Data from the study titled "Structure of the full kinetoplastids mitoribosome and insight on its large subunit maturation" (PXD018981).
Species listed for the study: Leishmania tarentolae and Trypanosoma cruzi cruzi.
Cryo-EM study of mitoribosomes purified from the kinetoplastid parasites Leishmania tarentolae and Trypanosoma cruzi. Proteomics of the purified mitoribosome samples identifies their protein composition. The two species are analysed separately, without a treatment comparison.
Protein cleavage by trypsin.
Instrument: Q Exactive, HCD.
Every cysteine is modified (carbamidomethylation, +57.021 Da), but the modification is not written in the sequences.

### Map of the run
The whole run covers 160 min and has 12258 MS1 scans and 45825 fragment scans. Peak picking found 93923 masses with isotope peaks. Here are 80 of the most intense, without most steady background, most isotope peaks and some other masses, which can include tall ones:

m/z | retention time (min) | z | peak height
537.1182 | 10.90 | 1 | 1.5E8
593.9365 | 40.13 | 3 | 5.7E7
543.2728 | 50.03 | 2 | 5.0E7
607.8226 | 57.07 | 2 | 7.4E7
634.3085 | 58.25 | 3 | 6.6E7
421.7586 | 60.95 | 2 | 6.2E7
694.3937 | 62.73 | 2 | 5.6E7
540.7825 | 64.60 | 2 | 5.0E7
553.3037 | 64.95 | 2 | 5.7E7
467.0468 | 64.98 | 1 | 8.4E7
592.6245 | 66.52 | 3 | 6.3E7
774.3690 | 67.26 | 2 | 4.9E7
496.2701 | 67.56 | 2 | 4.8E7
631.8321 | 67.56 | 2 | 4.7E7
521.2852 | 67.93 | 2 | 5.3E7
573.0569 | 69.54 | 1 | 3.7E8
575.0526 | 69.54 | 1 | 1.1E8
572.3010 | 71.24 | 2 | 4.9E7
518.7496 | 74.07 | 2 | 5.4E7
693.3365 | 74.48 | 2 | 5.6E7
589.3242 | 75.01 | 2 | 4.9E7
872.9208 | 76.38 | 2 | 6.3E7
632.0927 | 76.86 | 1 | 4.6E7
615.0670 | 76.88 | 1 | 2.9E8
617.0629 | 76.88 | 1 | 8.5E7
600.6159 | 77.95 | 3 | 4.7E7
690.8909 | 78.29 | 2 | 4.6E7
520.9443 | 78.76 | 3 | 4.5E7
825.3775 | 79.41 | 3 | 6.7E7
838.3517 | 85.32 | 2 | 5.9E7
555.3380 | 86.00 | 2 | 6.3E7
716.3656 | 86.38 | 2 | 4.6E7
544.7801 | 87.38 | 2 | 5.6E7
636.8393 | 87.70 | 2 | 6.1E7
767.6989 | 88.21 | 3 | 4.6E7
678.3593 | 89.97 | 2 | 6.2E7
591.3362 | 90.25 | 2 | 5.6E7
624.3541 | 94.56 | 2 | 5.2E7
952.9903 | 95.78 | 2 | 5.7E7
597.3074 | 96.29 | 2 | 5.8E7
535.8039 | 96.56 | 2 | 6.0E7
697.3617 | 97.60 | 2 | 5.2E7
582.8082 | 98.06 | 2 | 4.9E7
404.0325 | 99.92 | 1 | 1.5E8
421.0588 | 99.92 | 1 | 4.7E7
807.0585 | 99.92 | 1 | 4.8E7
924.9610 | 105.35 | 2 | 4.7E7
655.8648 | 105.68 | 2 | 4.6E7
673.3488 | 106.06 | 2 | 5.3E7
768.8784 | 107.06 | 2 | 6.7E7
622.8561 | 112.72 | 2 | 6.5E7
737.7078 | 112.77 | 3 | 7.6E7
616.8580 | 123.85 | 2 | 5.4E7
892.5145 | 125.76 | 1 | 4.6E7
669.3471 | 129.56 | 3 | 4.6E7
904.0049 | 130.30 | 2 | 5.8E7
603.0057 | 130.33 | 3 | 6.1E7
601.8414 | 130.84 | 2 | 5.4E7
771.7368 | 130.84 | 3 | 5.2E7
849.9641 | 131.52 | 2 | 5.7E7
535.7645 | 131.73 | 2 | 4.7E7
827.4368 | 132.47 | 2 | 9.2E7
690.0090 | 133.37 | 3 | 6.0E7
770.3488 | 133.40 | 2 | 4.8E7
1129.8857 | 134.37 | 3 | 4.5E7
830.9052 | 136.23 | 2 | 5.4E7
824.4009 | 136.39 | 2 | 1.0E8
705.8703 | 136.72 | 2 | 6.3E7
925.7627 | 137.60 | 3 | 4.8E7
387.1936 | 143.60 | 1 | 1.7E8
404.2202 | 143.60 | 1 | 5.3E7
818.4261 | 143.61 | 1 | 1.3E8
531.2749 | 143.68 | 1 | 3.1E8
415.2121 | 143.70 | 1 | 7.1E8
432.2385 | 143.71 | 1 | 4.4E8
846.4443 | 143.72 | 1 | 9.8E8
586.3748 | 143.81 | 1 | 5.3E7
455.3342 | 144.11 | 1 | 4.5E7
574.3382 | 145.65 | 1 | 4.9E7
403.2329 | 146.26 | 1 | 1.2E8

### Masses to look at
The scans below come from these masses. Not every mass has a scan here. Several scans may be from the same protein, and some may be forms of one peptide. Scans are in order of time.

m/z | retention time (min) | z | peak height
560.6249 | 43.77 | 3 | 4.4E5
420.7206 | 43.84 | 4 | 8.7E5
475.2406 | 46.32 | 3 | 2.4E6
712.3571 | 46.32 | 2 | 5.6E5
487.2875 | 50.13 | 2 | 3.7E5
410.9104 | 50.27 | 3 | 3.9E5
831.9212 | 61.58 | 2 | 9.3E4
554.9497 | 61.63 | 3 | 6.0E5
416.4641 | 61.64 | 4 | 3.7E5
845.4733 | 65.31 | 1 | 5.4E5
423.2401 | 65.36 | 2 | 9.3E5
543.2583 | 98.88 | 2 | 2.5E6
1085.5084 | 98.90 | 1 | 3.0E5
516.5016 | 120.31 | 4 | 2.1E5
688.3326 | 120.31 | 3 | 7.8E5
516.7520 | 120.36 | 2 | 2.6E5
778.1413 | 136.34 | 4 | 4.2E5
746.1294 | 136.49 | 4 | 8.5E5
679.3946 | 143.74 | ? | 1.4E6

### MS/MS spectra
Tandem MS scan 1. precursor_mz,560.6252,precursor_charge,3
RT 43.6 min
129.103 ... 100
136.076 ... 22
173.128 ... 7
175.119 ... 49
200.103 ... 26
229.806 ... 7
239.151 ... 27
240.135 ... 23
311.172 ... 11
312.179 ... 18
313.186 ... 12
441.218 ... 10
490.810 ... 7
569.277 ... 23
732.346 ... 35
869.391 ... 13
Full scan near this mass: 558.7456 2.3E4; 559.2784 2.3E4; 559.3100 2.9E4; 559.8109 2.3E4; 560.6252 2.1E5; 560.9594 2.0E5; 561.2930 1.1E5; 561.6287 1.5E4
Ion assignments: 136.08: imm. Y, 175.12: y1, 200.10: int. AQ, 239.15: b2-H2O, 240.14: b2-NH3, 311.17: b3-NH3, 312.18: y2, 313.19: int. AQL, 441.22: y3, 569.28: y4, 732.35: y5, 869.39: y6
Rank 1: QKAQLLEHYQEHR [near certain]
Source protein: 2-oxoisovalerate dehydrogenase subunit alpha (LtaPh_2116300, A0A640KG17)

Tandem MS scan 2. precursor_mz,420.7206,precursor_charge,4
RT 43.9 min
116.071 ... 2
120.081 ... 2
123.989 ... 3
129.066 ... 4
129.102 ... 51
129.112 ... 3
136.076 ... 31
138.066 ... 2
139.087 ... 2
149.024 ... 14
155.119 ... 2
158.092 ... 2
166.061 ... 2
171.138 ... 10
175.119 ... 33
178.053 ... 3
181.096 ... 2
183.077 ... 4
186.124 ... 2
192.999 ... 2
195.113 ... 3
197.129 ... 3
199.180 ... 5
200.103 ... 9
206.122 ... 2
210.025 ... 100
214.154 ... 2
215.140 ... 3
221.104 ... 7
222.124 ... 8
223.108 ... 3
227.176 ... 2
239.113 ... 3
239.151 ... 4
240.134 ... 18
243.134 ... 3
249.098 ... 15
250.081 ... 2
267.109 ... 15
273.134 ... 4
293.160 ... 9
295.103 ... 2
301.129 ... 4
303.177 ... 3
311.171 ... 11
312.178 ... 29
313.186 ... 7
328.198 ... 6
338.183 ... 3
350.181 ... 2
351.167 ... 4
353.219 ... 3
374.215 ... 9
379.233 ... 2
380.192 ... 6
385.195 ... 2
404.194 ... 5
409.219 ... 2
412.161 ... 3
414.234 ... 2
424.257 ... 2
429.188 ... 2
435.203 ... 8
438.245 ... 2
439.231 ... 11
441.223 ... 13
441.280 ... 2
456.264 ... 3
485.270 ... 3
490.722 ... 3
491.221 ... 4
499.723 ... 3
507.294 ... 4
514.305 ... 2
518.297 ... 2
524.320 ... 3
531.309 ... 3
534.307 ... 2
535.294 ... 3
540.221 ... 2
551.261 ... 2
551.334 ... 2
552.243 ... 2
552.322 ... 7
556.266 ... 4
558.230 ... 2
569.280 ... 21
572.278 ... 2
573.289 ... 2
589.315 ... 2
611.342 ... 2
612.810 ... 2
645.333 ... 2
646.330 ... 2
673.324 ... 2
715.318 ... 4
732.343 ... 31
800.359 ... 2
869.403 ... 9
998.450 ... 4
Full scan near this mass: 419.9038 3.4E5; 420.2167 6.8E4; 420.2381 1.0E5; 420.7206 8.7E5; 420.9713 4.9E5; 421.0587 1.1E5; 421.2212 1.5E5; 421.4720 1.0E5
The same neutral mass as scan 1, in a different charge state and at about the same time. Shared peaks include scan 1's y1, y2, y3, y4, y5 and y6.
Ion assignments: 129.11: imm. R, 136.08: imm. Y, 158.09: y1-NH3, 175.12: y1, 239.15: b2-H2O, 240.13: b2-NH3, 311.17: b3-NH3, 312.18: y2, 313.19: int. AQL, 328.20: b3, 380.19: int. LEH, 429.19: int. HYQ, 435.20: y6++, 438.25: b4-H2O, 439.23: b4-NH3, 441.22: y3, 441.28: int. KAQL, 490.72: y7-H2O++, 491.22: y7-H2O++ isotope, 499.72: y7++, 551.33: b5-H2O, 556.27: y8++, 558.23: int. EHYQ, 569.28: y4, 612.81: y9++, 715.32: y5-NH3, 732.34: y5, 869.40: y6, 998.45: y7
Rank 1: QKAQLLEHYQEHR [near certain]
Source protein: 2-oxoisovalerate dehydrogenase subunit alpha (LtaPh_2116300, A0A640KG17)

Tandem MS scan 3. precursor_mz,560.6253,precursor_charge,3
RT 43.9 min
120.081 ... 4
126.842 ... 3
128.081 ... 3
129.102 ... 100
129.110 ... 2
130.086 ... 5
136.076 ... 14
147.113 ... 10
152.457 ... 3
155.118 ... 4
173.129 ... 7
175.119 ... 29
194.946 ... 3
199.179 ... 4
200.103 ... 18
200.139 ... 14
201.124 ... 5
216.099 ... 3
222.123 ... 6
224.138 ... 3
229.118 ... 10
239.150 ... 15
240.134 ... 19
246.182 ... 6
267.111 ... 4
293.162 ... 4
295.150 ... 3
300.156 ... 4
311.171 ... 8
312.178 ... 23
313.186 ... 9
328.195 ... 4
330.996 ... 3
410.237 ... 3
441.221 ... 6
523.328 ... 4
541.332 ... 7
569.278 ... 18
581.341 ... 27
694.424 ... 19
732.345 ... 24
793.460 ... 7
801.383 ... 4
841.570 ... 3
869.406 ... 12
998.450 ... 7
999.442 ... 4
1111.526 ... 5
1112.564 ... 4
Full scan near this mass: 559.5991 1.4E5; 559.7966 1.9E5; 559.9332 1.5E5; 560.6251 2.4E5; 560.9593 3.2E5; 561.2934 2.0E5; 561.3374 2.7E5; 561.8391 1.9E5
Same precursor as scan 1 and at about the same time. Recurring here: that scan's y1, y2, y3, y4, y5 and y6.
Ion assignments: 120.08: b2-H2O++, 136.08: imm. Y, 175.12: y1, 239.15: b2-H2O, 240.13: b2-NH3, 295.15: y2-NH3, 311.17: b3-NH3, 312.18: y2, 313.19: int. AQL, 328.20: b3, 441.22: y3, 569.28: y4, 732.35: y5, 793.46: b7-H2O, 869.41: y6, 998.45: y7, 1111.53: y8
Rank 1: QKAQLLEHYQEHR [near certain]
Source protein: 2-oxoisovalerate dehydrogenase subunit alpha (LtaPh_2116300, A0A640KG17)
Probable second peptide in the scan: LDAKLPTHVK, charge 2, m/z 561.34; its peaks: 147.11: y1, 229.12: b2, 246.18: y2, 300.16: b3, 541.33: b5, 581.34: y5, 694.42: y6

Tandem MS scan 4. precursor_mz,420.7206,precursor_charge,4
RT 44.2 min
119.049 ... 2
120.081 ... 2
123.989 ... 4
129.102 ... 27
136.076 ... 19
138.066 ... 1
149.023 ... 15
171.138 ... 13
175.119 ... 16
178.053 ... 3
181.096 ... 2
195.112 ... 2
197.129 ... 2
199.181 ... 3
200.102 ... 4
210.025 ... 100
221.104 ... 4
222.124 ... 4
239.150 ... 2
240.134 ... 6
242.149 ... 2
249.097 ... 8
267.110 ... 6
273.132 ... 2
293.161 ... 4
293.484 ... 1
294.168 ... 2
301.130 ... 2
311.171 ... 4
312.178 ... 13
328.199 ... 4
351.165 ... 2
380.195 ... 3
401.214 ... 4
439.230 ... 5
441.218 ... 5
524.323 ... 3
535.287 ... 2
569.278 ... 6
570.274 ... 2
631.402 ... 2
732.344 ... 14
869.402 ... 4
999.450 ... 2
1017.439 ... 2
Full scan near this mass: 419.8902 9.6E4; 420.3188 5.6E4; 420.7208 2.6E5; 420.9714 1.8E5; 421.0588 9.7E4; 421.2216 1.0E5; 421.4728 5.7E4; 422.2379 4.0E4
Same precursor as scan 2 and at about the same time. Recurring here: scan 2's b3, y1, y2, y3, y4, y5 and y6.
Ion assignments: 120.08: b2-H2O++, 136.08: imm. Y, 175.12: y1, 239.15: b2-H2O, 240.13: b2-NH3, 294.17: y2-H2O, 311.17: b3-NH3, 312.18: y2, 328.20: b3, 380.20: int. LEH, 439.23: b4-NH3, 441.22: y3, 569.28: y4, 732.34: y5, 869.40: y6
Rank 1: QKAQLLEHYQEHR [near certain]
Source protein: 2-oxoisovalerate dehydrogenase subunit alpha (LtaPh_2116300, A0A640KG17)

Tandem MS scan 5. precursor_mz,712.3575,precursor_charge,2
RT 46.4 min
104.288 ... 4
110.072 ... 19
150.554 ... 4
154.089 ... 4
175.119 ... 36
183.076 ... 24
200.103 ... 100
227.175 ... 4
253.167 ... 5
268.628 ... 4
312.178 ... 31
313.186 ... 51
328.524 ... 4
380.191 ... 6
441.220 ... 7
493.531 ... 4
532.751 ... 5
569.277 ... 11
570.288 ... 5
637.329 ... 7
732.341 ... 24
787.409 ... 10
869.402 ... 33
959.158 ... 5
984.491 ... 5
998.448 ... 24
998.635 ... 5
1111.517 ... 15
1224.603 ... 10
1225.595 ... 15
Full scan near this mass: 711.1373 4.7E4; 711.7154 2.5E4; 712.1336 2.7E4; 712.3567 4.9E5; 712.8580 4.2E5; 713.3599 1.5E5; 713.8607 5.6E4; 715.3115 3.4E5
Compared with scan 2, the neutral mass is about 256.15 Da lighter. Shared peaks include that scan's y1, y2, y3, y4, y5, y6 and y7.
Ion assignments: 110.07: imm. H, 175.12: y1, 183.08: b2-NH3, 200.10: b2, 227.18: int. LL, 312.18: y2, 313.19: b3, 380.19: int. LEH, 441.22: y3, 569.28: y4, 732.34: y5, 869.40: y6, 998.45: y7, 1111.52: y8, 1224.60: y9
Rank 1: AQLLEHYQEHR [near certain]
Source protein: 2-oxoisovalerate dehydrogenase subunit alpha (LtaPh_2116300, A0A640KG17)

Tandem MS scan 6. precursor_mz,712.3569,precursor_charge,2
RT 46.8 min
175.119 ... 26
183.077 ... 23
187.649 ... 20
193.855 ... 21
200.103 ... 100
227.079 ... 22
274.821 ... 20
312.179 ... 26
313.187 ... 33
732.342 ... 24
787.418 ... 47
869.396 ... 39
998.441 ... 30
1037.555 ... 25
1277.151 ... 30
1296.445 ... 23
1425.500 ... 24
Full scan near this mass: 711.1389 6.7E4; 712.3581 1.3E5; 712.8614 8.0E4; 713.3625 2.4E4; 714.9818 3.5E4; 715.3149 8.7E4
Same precursor as scan 5 and at about the same time. Recurring here: scan 5's b2, b3, y1, y2, y5, y6 and y7.
Ion assignments: 175.12: y1, 183.08: b2-NH3, 200.10: b2, 312.18: y2, 313.19: b3, 732.34: y5, 869.40: y6, 998.44: y7
Rank 1: AQLLEHYQEHR [near certain]
Source protein: 2-oxoisovalerate dehydrogenase subunit alpha (LtaPh_2116300, A0A640KG17)

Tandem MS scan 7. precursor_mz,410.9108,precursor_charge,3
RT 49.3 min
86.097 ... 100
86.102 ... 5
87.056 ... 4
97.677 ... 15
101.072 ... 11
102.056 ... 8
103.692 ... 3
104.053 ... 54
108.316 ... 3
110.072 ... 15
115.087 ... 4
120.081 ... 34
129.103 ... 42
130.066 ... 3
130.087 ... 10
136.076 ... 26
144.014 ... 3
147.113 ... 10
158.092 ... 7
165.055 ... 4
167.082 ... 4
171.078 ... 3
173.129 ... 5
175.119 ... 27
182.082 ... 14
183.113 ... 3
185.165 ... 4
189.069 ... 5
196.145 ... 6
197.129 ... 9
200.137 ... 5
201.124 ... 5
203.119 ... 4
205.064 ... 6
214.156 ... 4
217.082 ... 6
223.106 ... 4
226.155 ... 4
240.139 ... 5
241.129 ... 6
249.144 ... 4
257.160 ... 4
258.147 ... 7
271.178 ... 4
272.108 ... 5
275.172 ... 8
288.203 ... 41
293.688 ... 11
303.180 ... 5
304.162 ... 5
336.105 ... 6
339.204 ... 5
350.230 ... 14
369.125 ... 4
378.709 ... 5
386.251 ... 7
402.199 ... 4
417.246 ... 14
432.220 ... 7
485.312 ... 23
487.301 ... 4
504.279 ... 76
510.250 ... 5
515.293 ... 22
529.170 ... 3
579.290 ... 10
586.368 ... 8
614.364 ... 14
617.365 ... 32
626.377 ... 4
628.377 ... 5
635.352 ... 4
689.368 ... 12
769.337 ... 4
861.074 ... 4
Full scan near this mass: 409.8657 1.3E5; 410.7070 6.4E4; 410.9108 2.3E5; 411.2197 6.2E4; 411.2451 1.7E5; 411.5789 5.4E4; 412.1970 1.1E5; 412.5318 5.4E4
Ion assignments: 86.10: imm. L/I, 102.06: imm. E, 158.09: y1-NH3, 173.13: int. LS-CO, 175.12: y1, 183.11: int. LS-H2O, 201.12: int. LS, 217.08: int. SE, 241.13: b2-NH3, 249.14: b4-H2O++, 258.15: b4++, 271.18: y2-NH3, 288.20: y2, 386.25: b3, 417.25: y3, 487.30: a4, 504.28: y4, 515.29: b4, 586.37: a5, 614.36: b5, 617.37: y5
Rank 1: TRKEVLSELR [near certain]
Source protein: 2-oxoisovalerate dehydrogenase subunit alpha (LtaPh_2116300, A0A640KG17)

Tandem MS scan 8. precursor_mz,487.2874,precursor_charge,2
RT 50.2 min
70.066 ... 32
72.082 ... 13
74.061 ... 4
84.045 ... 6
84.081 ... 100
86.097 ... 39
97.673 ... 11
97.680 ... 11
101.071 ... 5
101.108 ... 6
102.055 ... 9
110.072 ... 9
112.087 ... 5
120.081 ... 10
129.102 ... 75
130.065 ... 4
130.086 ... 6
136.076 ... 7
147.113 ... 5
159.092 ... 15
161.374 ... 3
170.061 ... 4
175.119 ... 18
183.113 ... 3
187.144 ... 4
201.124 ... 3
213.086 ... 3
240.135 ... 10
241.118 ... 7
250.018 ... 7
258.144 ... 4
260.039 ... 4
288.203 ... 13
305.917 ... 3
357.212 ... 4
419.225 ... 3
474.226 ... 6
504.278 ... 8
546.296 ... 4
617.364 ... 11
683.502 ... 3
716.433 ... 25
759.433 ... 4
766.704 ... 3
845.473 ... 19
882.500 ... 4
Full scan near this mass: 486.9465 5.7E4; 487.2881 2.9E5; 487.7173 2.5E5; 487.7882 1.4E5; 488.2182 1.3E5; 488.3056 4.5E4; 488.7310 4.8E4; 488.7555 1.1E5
Relative to scan 7, this peptide measures about 257.15 Da lighter. Recurring here: that scan's y1, y2, y4 and y5. Shifted by that mass: scan 7's b4 to 258.14 (b2 here), b5 to 357.21 (b3 here).
Ion assignments: 72.08: imm. V, 84.05: imm. E-H2O, 84.08: imm. K-NH3, 86.10: imm. L/I, 101.11: a1, 102.06: imm. E, 112.09: imm. R-NH3, 175.12: y1, 240.14: b2-H2O, 241.12: b2-NH3, 258.14: b2, 288.20: y2, 357.21: b3, 504.28: y4, 617.36: y5, 716.43: y6, 845.47: y7
Rank 1: KEVLSELR [near certain]
Source protein: 2-oxoisovalerate dehydrogenase subunit alpha (LtaPh_2116300, A0A640KG17)

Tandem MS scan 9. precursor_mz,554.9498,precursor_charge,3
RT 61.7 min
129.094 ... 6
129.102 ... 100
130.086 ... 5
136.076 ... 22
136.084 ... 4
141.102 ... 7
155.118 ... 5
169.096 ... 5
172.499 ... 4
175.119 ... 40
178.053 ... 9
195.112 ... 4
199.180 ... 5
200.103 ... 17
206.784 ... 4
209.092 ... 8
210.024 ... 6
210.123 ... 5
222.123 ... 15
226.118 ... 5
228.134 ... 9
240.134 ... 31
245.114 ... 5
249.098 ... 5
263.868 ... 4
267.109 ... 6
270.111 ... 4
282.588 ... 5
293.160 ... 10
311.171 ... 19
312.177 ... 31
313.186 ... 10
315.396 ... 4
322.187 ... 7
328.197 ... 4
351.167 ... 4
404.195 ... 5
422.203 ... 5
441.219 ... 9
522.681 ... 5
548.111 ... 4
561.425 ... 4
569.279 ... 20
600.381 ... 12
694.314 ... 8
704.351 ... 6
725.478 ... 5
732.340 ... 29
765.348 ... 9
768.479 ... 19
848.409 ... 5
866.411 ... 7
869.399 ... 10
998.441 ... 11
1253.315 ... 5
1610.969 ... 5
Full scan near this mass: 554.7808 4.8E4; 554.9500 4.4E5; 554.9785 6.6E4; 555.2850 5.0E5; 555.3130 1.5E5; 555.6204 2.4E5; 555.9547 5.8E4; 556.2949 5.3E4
Against scan 2, the neutral mass is about 17.03 Da lighter. The peaks in common include that scan's y1, y2, y3, y4, y5, y6 and y7. Moved by the same mass: that scan's b3 to 311.17.
Ion assignments: 136.08: imm. Y, 175.12: y1, 200.10: int. AQ, 222.12: b2-H2O, 240.13: b2, 249.10: int. EH-H2O, 267.11: int. EH, 293.16: b3-H2O, 311.17: b3, 312.18: y2, 313.19: int. AQL, 328.20: int. KAQ, 422.20: b4-NH3, 441.22: y3, 569.28: y4, 732.34: y5, 869.40: y6, 998.44: y7
Rank 1: [Gln->pyro-Glu]-QKAQLLEHYQEHR [near certain]
Source protein: 2-oxoisovalerate dehydrogenase subunit alpha (LtaPh_2116300, A0A640KG17)

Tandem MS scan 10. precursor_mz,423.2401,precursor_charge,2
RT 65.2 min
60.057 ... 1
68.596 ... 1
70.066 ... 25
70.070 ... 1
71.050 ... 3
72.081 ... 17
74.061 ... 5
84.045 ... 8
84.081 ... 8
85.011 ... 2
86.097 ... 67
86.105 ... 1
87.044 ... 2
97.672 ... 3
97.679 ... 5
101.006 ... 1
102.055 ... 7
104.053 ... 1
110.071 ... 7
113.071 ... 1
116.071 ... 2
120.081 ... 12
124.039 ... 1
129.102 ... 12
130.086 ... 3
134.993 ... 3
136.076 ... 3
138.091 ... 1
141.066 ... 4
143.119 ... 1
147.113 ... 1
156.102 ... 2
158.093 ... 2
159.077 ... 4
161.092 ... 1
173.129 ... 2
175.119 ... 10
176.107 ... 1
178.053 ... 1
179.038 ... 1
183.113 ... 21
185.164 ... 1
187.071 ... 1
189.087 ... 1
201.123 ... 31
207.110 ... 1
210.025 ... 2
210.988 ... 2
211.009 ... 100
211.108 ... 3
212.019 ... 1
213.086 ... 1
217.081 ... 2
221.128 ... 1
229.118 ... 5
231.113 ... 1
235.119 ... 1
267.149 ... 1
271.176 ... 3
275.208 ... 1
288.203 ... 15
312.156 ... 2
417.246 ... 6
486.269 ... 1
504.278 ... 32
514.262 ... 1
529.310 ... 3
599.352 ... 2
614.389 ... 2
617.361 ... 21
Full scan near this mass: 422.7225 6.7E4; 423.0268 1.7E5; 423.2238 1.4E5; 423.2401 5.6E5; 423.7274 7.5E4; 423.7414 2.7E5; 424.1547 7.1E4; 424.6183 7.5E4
Against scan 8, this peptide measures about 128.09 Da lighter. Recurring here: scan 8's y1, y2, y4 and y5. Shifted by that mass: that scan's b3 to 229.12 (b2 here).
Ion assignments: 72.08: imm. V, 84.05: imm. E-H2O, 86.10: imm. L/I, 102.06: a1, 158.09: y1-NH3, 175.12: y1, 189.09: int. SE-CO, 201.12: a2, 211.11: b2-H2O, 217.08: int. SE, 229.12: b2, 271.18: y2-NH3, 288.20: y2, 417.25: y3, 486.27: y4-H2O, 504.28: y4, 599.35: y5-H2O, 617.36: y5
Rank 1: EVLSELR [very likely]
Source protein: 2-oxoisovalerate dehydrogenase subunit alpha (LtaPh_2116300, A0A640KG17)

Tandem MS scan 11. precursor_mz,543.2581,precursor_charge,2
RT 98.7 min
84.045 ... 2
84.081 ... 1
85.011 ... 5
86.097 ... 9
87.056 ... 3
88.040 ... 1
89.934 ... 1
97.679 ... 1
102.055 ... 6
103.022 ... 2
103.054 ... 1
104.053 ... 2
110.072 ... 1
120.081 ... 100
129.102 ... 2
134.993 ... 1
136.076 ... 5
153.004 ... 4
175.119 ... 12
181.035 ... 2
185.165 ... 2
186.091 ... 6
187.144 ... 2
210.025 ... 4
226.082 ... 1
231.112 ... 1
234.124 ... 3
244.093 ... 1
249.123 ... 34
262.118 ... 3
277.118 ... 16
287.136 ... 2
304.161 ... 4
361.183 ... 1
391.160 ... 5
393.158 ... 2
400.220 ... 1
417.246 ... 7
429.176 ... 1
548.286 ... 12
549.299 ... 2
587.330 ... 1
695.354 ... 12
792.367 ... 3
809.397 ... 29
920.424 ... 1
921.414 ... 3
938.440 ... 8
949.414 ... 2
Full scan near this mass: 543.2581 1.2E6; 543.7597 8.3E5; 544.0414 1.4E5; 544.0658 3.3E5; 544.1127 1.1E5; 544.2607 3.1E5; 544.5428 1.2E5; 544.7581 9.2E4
Ion assignments: 84.05: imm. E-H2O, 86.10: imm. L/I, 87.06: imm. N, 102.06: imm. E, 104.05: imm. M, 120.08: imm. F, 175.12: y1, 226.08: int. EN-H2O, 234.12: int. NF-CO, 244.09: int. EN, 249.12: a2, 262.12: int. NF, 277.12: b2, 287.14: y2-NH3, 304.16: y2, 391.16: b3, 393.16: int. NFM, 400.22: y3-NH3, 417.25: y3, 548.29: y4, 695.35: y5, 792.37: y6-NH3, 809.40: y6, 920.42: y7-H2O, 921.41: y7-NH3, 938.44: y7
Rank 1: FENFMIER [near certain]
Source protein: 2-oxoisovalerate dehydrogenase subunit alpha (LtaPh_2116300, A0A640KG17)

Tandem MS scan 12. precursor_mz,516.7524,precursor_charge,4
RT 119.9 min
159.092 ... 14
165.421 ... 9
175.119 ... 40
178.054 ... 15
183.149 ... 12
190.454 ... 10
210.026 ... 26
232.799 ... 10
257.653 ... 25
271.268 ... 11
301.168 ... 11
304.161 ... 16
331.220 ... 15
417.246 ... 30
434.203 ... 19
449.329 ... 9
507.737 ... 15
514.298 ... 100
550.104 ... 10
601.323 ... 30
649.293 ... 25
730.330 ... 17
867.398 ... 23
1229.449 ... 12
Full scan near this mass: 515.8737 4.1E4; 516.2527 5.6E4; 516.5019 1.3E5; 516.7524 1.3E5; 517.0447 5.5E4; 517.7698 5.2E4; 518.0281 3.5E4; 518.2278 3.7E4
Ion assignments: 175.12: y1, 257.65: y4++, 301.17: y5++, 304.16: y2, 417.25: y3, 434.20: b7++, 507.74: b8++, 514.30: y4, 601.32: y5, 649.29: b11-H2O++, 730.33: b6, 867.40: b7
Rank 1: SRDEIEHFAETFSPIER at M+1 [near certain]
Source protein: 2-oxoisovalerate dehydrogenase subunit alpha (LtaPh_2116300, A0A640KG17)

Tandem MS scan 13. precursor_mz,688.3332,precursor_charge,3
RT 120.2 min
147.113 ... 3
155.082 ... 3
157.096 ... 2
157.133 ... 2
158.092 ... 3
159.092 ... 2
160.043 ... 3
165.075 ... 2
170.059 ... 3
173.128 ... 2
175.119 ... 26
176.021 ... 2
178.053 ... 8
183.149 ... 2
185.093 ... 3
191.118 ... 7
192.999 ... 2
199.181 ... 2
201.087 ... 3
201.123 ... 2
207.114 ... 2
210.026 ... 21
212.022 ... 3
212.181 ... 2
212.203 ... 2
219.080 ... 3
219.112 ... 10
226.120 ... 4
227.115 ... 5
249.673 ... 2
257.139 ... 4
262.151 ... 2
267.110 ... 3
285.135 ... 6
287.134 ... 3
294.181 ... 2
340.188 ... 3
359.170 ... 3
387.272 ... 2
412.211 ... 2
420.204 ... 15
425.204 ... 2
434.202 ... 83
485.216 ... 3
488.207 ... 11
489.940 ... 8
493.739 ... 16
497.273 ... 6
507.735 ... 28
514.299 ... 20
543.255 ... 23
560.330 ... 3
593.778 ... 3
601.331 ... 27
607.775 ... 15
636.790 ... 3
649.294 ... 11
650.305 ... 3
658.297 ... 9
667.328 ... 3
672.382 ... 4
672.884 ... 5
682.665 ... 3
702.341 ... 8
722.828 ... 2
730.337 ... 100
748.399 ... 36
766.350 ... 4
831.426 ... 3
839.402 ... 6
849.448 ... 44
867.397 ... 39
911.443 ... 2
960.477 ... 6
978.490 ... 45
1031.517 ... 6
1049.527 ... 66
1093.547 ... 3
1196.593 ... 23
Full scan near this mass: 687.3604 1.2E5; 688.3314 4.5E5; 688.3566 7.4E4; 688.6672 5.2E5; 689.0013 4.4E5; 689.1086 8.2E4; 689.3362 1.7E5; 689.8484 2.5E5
Ion assignments: 157.10: int. SP-CO, 158.09: y1-NH3, 175.12: y1, 185.09: int. SP, 191.12: int. FA-CO, 201.09: int. AE, 219.11: int. FA, 227.12: b2-NH3, 257.14: int. HF-CO, 267.11: int. EH, 285.14: int. HF, 287.13: y2-NH3, 340.19: int. PIE, 359.17: b3, 434.20: b7++, 485.22: int. EHFA, 488.21: b4, 497.27: y4-NH3, 507.74: b8++, 514.30: y4, 543.26: b9++, 601.33: y5, 607.78: b10++, 649.29: b11-H2O++, 658.30: b11++, 667.33: y11++, 702.34: a6, 722.83: b12-H2O++, 730.34: b6, 748.40: y6, 766.35: b13-H2O++, 839.40: a7, 849.45: y7, 867.40: b7, 960.48: y8-H2O, 978.49: y8, 1031.52: y9-H2O, 1049.53: y9, 1196.59: y10
Rank 1: SRDEIEHFAETFSPIER [near certain]
Source protein: 2-oxoisovalerate dehydrogenase subunit alpha (LtaPh_2116300, A0A640KG17)

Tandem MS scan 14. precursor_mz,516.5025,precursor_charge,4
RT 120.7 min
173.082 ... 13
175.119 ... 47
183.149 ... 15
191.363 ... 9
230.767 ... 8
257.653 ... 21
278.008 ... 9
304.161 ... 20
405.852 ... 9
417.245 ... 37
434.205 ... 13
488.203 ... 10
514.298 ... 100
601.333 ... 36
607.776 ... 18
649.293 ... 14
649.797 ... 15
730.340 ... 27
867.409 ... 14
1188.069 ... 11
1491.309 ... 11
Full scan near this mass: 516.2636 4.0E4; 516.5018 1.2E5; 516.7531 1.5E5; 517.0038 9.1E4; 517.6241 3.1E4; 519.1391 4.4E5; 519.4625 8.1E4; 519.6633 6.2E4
The same neutral mass as scan 13, in a different charge state and at about the same time. Shared peaks include that scan's b4, b6, b7, b7++, b10++, y1, y4 and y5.
Ion assignments: 175.12: y1, 257.65: y4++, 304.16: y2, 417.25: y3, 434.21: b7++, 488.20: b4, 514.30: y4, 601.33: y5, 607.78: b10++, 649.29: b11-H2O++, 649.80: b11-NH3++, 730.34: b6, 867.41: b7
Rank 1: SRDEIEHFAETFSPIER [near certain]
Source protein: 2-oxoisovalerate dehydrogenase subunit alpha (LtaPh_2116300, A0A640KG17)

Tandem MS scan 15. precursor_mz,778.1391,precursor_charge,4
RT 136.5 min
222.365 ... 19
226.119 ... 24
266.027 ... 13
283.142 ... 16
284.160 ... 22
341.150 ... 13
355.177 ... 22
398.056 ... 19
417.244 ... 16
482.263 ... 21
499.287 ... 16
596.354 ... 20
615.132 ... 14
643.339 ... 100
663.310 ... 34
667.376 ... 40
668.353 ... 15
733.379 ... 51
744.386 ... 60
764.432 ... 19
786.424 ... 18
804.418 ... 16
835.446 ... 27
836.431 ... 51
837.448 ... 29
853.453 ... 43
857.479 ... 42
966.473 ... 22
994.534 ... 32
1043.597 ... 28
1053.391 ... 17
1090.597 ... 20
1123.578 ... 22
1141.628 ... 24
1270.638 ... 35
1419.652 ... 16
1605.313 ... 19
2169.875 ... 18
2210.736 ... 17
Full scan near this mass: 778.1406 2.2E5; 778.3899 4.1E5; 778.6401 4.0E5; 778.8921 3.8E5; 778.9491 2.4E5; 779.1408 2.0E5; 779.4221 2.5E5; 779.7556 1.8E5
Ion assignments: 284.16: int. PVS, 355.18: int. PAW, 417.24: y3, 482.26: b4-NH3, 499.29: b4, 643.34: y5, 667.38: b6, 744.39: y6, 835.45: b7-H2O, 836.43: b7-NH3, 853.45: b7, 857.48: y7, 994.53: y8, 1123.58: y9, 1270.64: y10
Rank 1: QEKLPAWPVSTLCDDVFEHLTPELER [very likely]
Source protein: 2-oxoisovalerate dehydrogenase subunit alpha (LtaPh_2116300, A0A640KG17)

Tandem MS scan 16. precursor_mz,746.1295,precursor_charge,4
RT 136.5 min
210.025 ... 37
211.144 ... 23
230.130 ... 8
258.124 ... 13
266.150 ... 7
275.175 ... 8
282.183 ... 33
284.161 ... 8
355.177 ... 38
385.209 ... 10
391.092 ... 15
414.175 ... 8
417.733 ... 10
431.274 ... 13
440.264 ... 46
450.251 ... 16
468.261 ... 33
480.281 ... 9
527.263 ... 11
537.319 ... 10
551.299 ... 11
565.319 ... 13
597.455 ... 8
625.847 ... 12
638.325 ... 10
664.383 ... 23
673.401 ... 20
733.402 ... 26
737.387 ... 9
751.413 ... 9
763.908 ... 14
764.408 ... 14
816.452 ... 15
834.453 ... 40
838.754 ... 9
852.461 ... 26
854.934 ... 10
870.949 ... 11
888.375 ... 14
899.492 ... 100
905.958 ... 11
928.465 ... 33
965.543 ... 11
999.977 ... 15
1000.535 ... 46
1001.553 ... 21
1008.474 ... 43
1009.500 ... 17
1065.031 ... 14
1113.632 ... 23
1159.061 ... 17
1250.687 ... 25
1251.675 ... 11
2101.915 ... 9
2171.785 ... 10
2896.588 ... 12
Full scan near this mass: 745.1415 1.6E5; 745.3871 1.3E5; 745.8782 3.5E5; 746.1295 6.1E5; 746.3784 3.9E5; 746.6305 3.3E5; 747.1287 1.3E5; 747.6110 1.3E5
Ion assignments: 211.14: b2, 230.13: int. AW-CO, 258.12: int. AW, 266.15: int. PVS-H2O, 275.18: y2, 282.18: b3, 284.16: int. PVS, 355.18: int. PAW, 385.21: int. PVST, 391.09: int. CDD, 414.18: int. FEH, 431.27: y3, 440.26: a4, 450.25: y7++, 468.26: b4, 527.26: int. FEHL, 537.32: a5, 551.30: int. PAWPV, 565.32: b5, 625.85: y10++, 664.38: b6, 673.40: y5, 733.40: b7-H2O, 751.41: b7, 763.91: y12++, 764.41: y12++ isotope, 834.45: b8-H2O, 852.46: b8, 870.95: y14++, 899.49: y7, 928.47: y15++, 965.54: b9, 999.98: y16-NH3++, 1000.54: y8, 1008.47: y16++, 1065.03: y17++, 1113.63: y9, 1159.06: y19++, 1250.69: y10
Rank 1: LPAWPVSTLCDDVFEHLTPELERQK at M+1 [very likely]; else PLAWPVSTLCDDVFEHLTPELERQK at M+1 [long shot]
Two adjacent residues could be the other way round.
Source protein: 2-oxoisovalerate dehydrogenase subunit alpha (LtaPh_2116300, A0A640KG17)

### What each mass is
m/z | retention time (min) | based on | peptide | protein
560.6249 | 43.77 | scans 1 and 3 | QKAQLLEHYQEHR | 2-oxoisovalerate dehydrogenase subunit alpha (A0A640KG17)
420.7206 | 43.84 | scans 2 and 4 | QKAQLLEHYQEHR | 2-oxoisovalerate dehydrogenase subunit alpha (A0A640KG17)
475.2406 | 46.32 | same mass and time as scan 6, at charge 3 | AQLLEHYQEHR | 2-oxoisovalerate dehydrogenase subunit alpha (A0A640KG17)
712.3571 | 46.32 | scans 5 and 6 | AQLLEHYQEHR | 2-oxoisovalerate dehydrogenase subunit alpha (A0A640KG17)
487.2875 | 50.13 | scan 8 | KEVLSELR | 2-oxoisovalerate dehydrogenase subunit alpha (A0A640KG17)
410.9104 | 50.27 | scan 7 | TRKEVLSELR | 2-oxoisovalerate dehydrogenase subunit alpha (A0A640KG17)
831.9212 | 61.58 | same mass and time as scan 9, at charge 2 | [Gln->pyro-Glu]-QKAQLLEHYQEHR | 2-oxoisovalerate dehydrogenase subunit alpha (A0A640KG17)
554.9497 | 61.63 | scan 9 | [Gln->pyro-Glu]-QKAQLLEHYQEHR | 2-oxoisovalerate dehydrogenase subunit alpha (A0A640KG17)
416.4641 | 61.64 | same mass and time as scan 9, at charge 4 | [Gln->pyro-Glu]-QKAQLLEHYQEHR | 2-oxoisovalerate dehydrogenase subunit alpha (A0A640KG17)
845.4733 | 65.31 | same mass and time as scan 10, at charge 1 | EVLSELR | 2-oxoisovalerate dehydrogenase subunit alpha (A0A640KG17)
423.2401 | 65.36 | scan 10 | EVLSELR | 2-oxoisovalerate dehydrogenase subunit alpha (A0A640KG17)
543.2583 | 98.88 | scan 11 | FENFMIER | 2-oxoisovalerate dehydrogenase subunit alpha (A0A640KG17)
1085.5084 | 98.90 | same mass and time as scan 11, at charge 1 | FENFMIER | 2-oxoisovalerate dehydrogenase subunit alpha (A0A640KG17)
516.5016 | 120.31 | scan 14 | SRDEIEHFAETFSPIER | 2-oxoisovalerate dehydrogenase subunit alpha (A0A640KG17)
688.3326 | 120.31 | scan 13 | SRDEIEHFAETFSPIER | 2-oxoisovalerate dehydrogenase subunit alpha (A0A640KG17)
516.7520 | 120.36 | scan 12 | SRDEIEHFAETFSPIER at M+1 | 2-oxoisovalerate dehydrogenase subunit alpha (A0A640KG17)
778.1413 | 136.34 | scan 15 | QEKLPAWPVSTLCDDVFEHLTPELER | 2-oxoisovalerate dehydrogenase subunit alpha (A0A640KG17)
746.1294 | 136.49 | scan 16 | LPAWPVSTLCDDVFEHLTPELERQK at M+1 | 2-oxoisovalerate dehydrogenase subunit alpha (A0A640KG17)
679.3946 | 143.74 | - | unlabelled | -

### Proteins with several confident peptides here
- Scans 1, 2, 3, 4, 5, 6, 7, 8, 9, 10, 11, 12, 13, 14, 15 and 16: 9 peptides of 2-oxoisovalerate dehydrogenase subunit alpha (LtaPh_2116300, A0A640KG17). These scans cover residues 383-407, 422-431 and 433-471 of its 479 residues.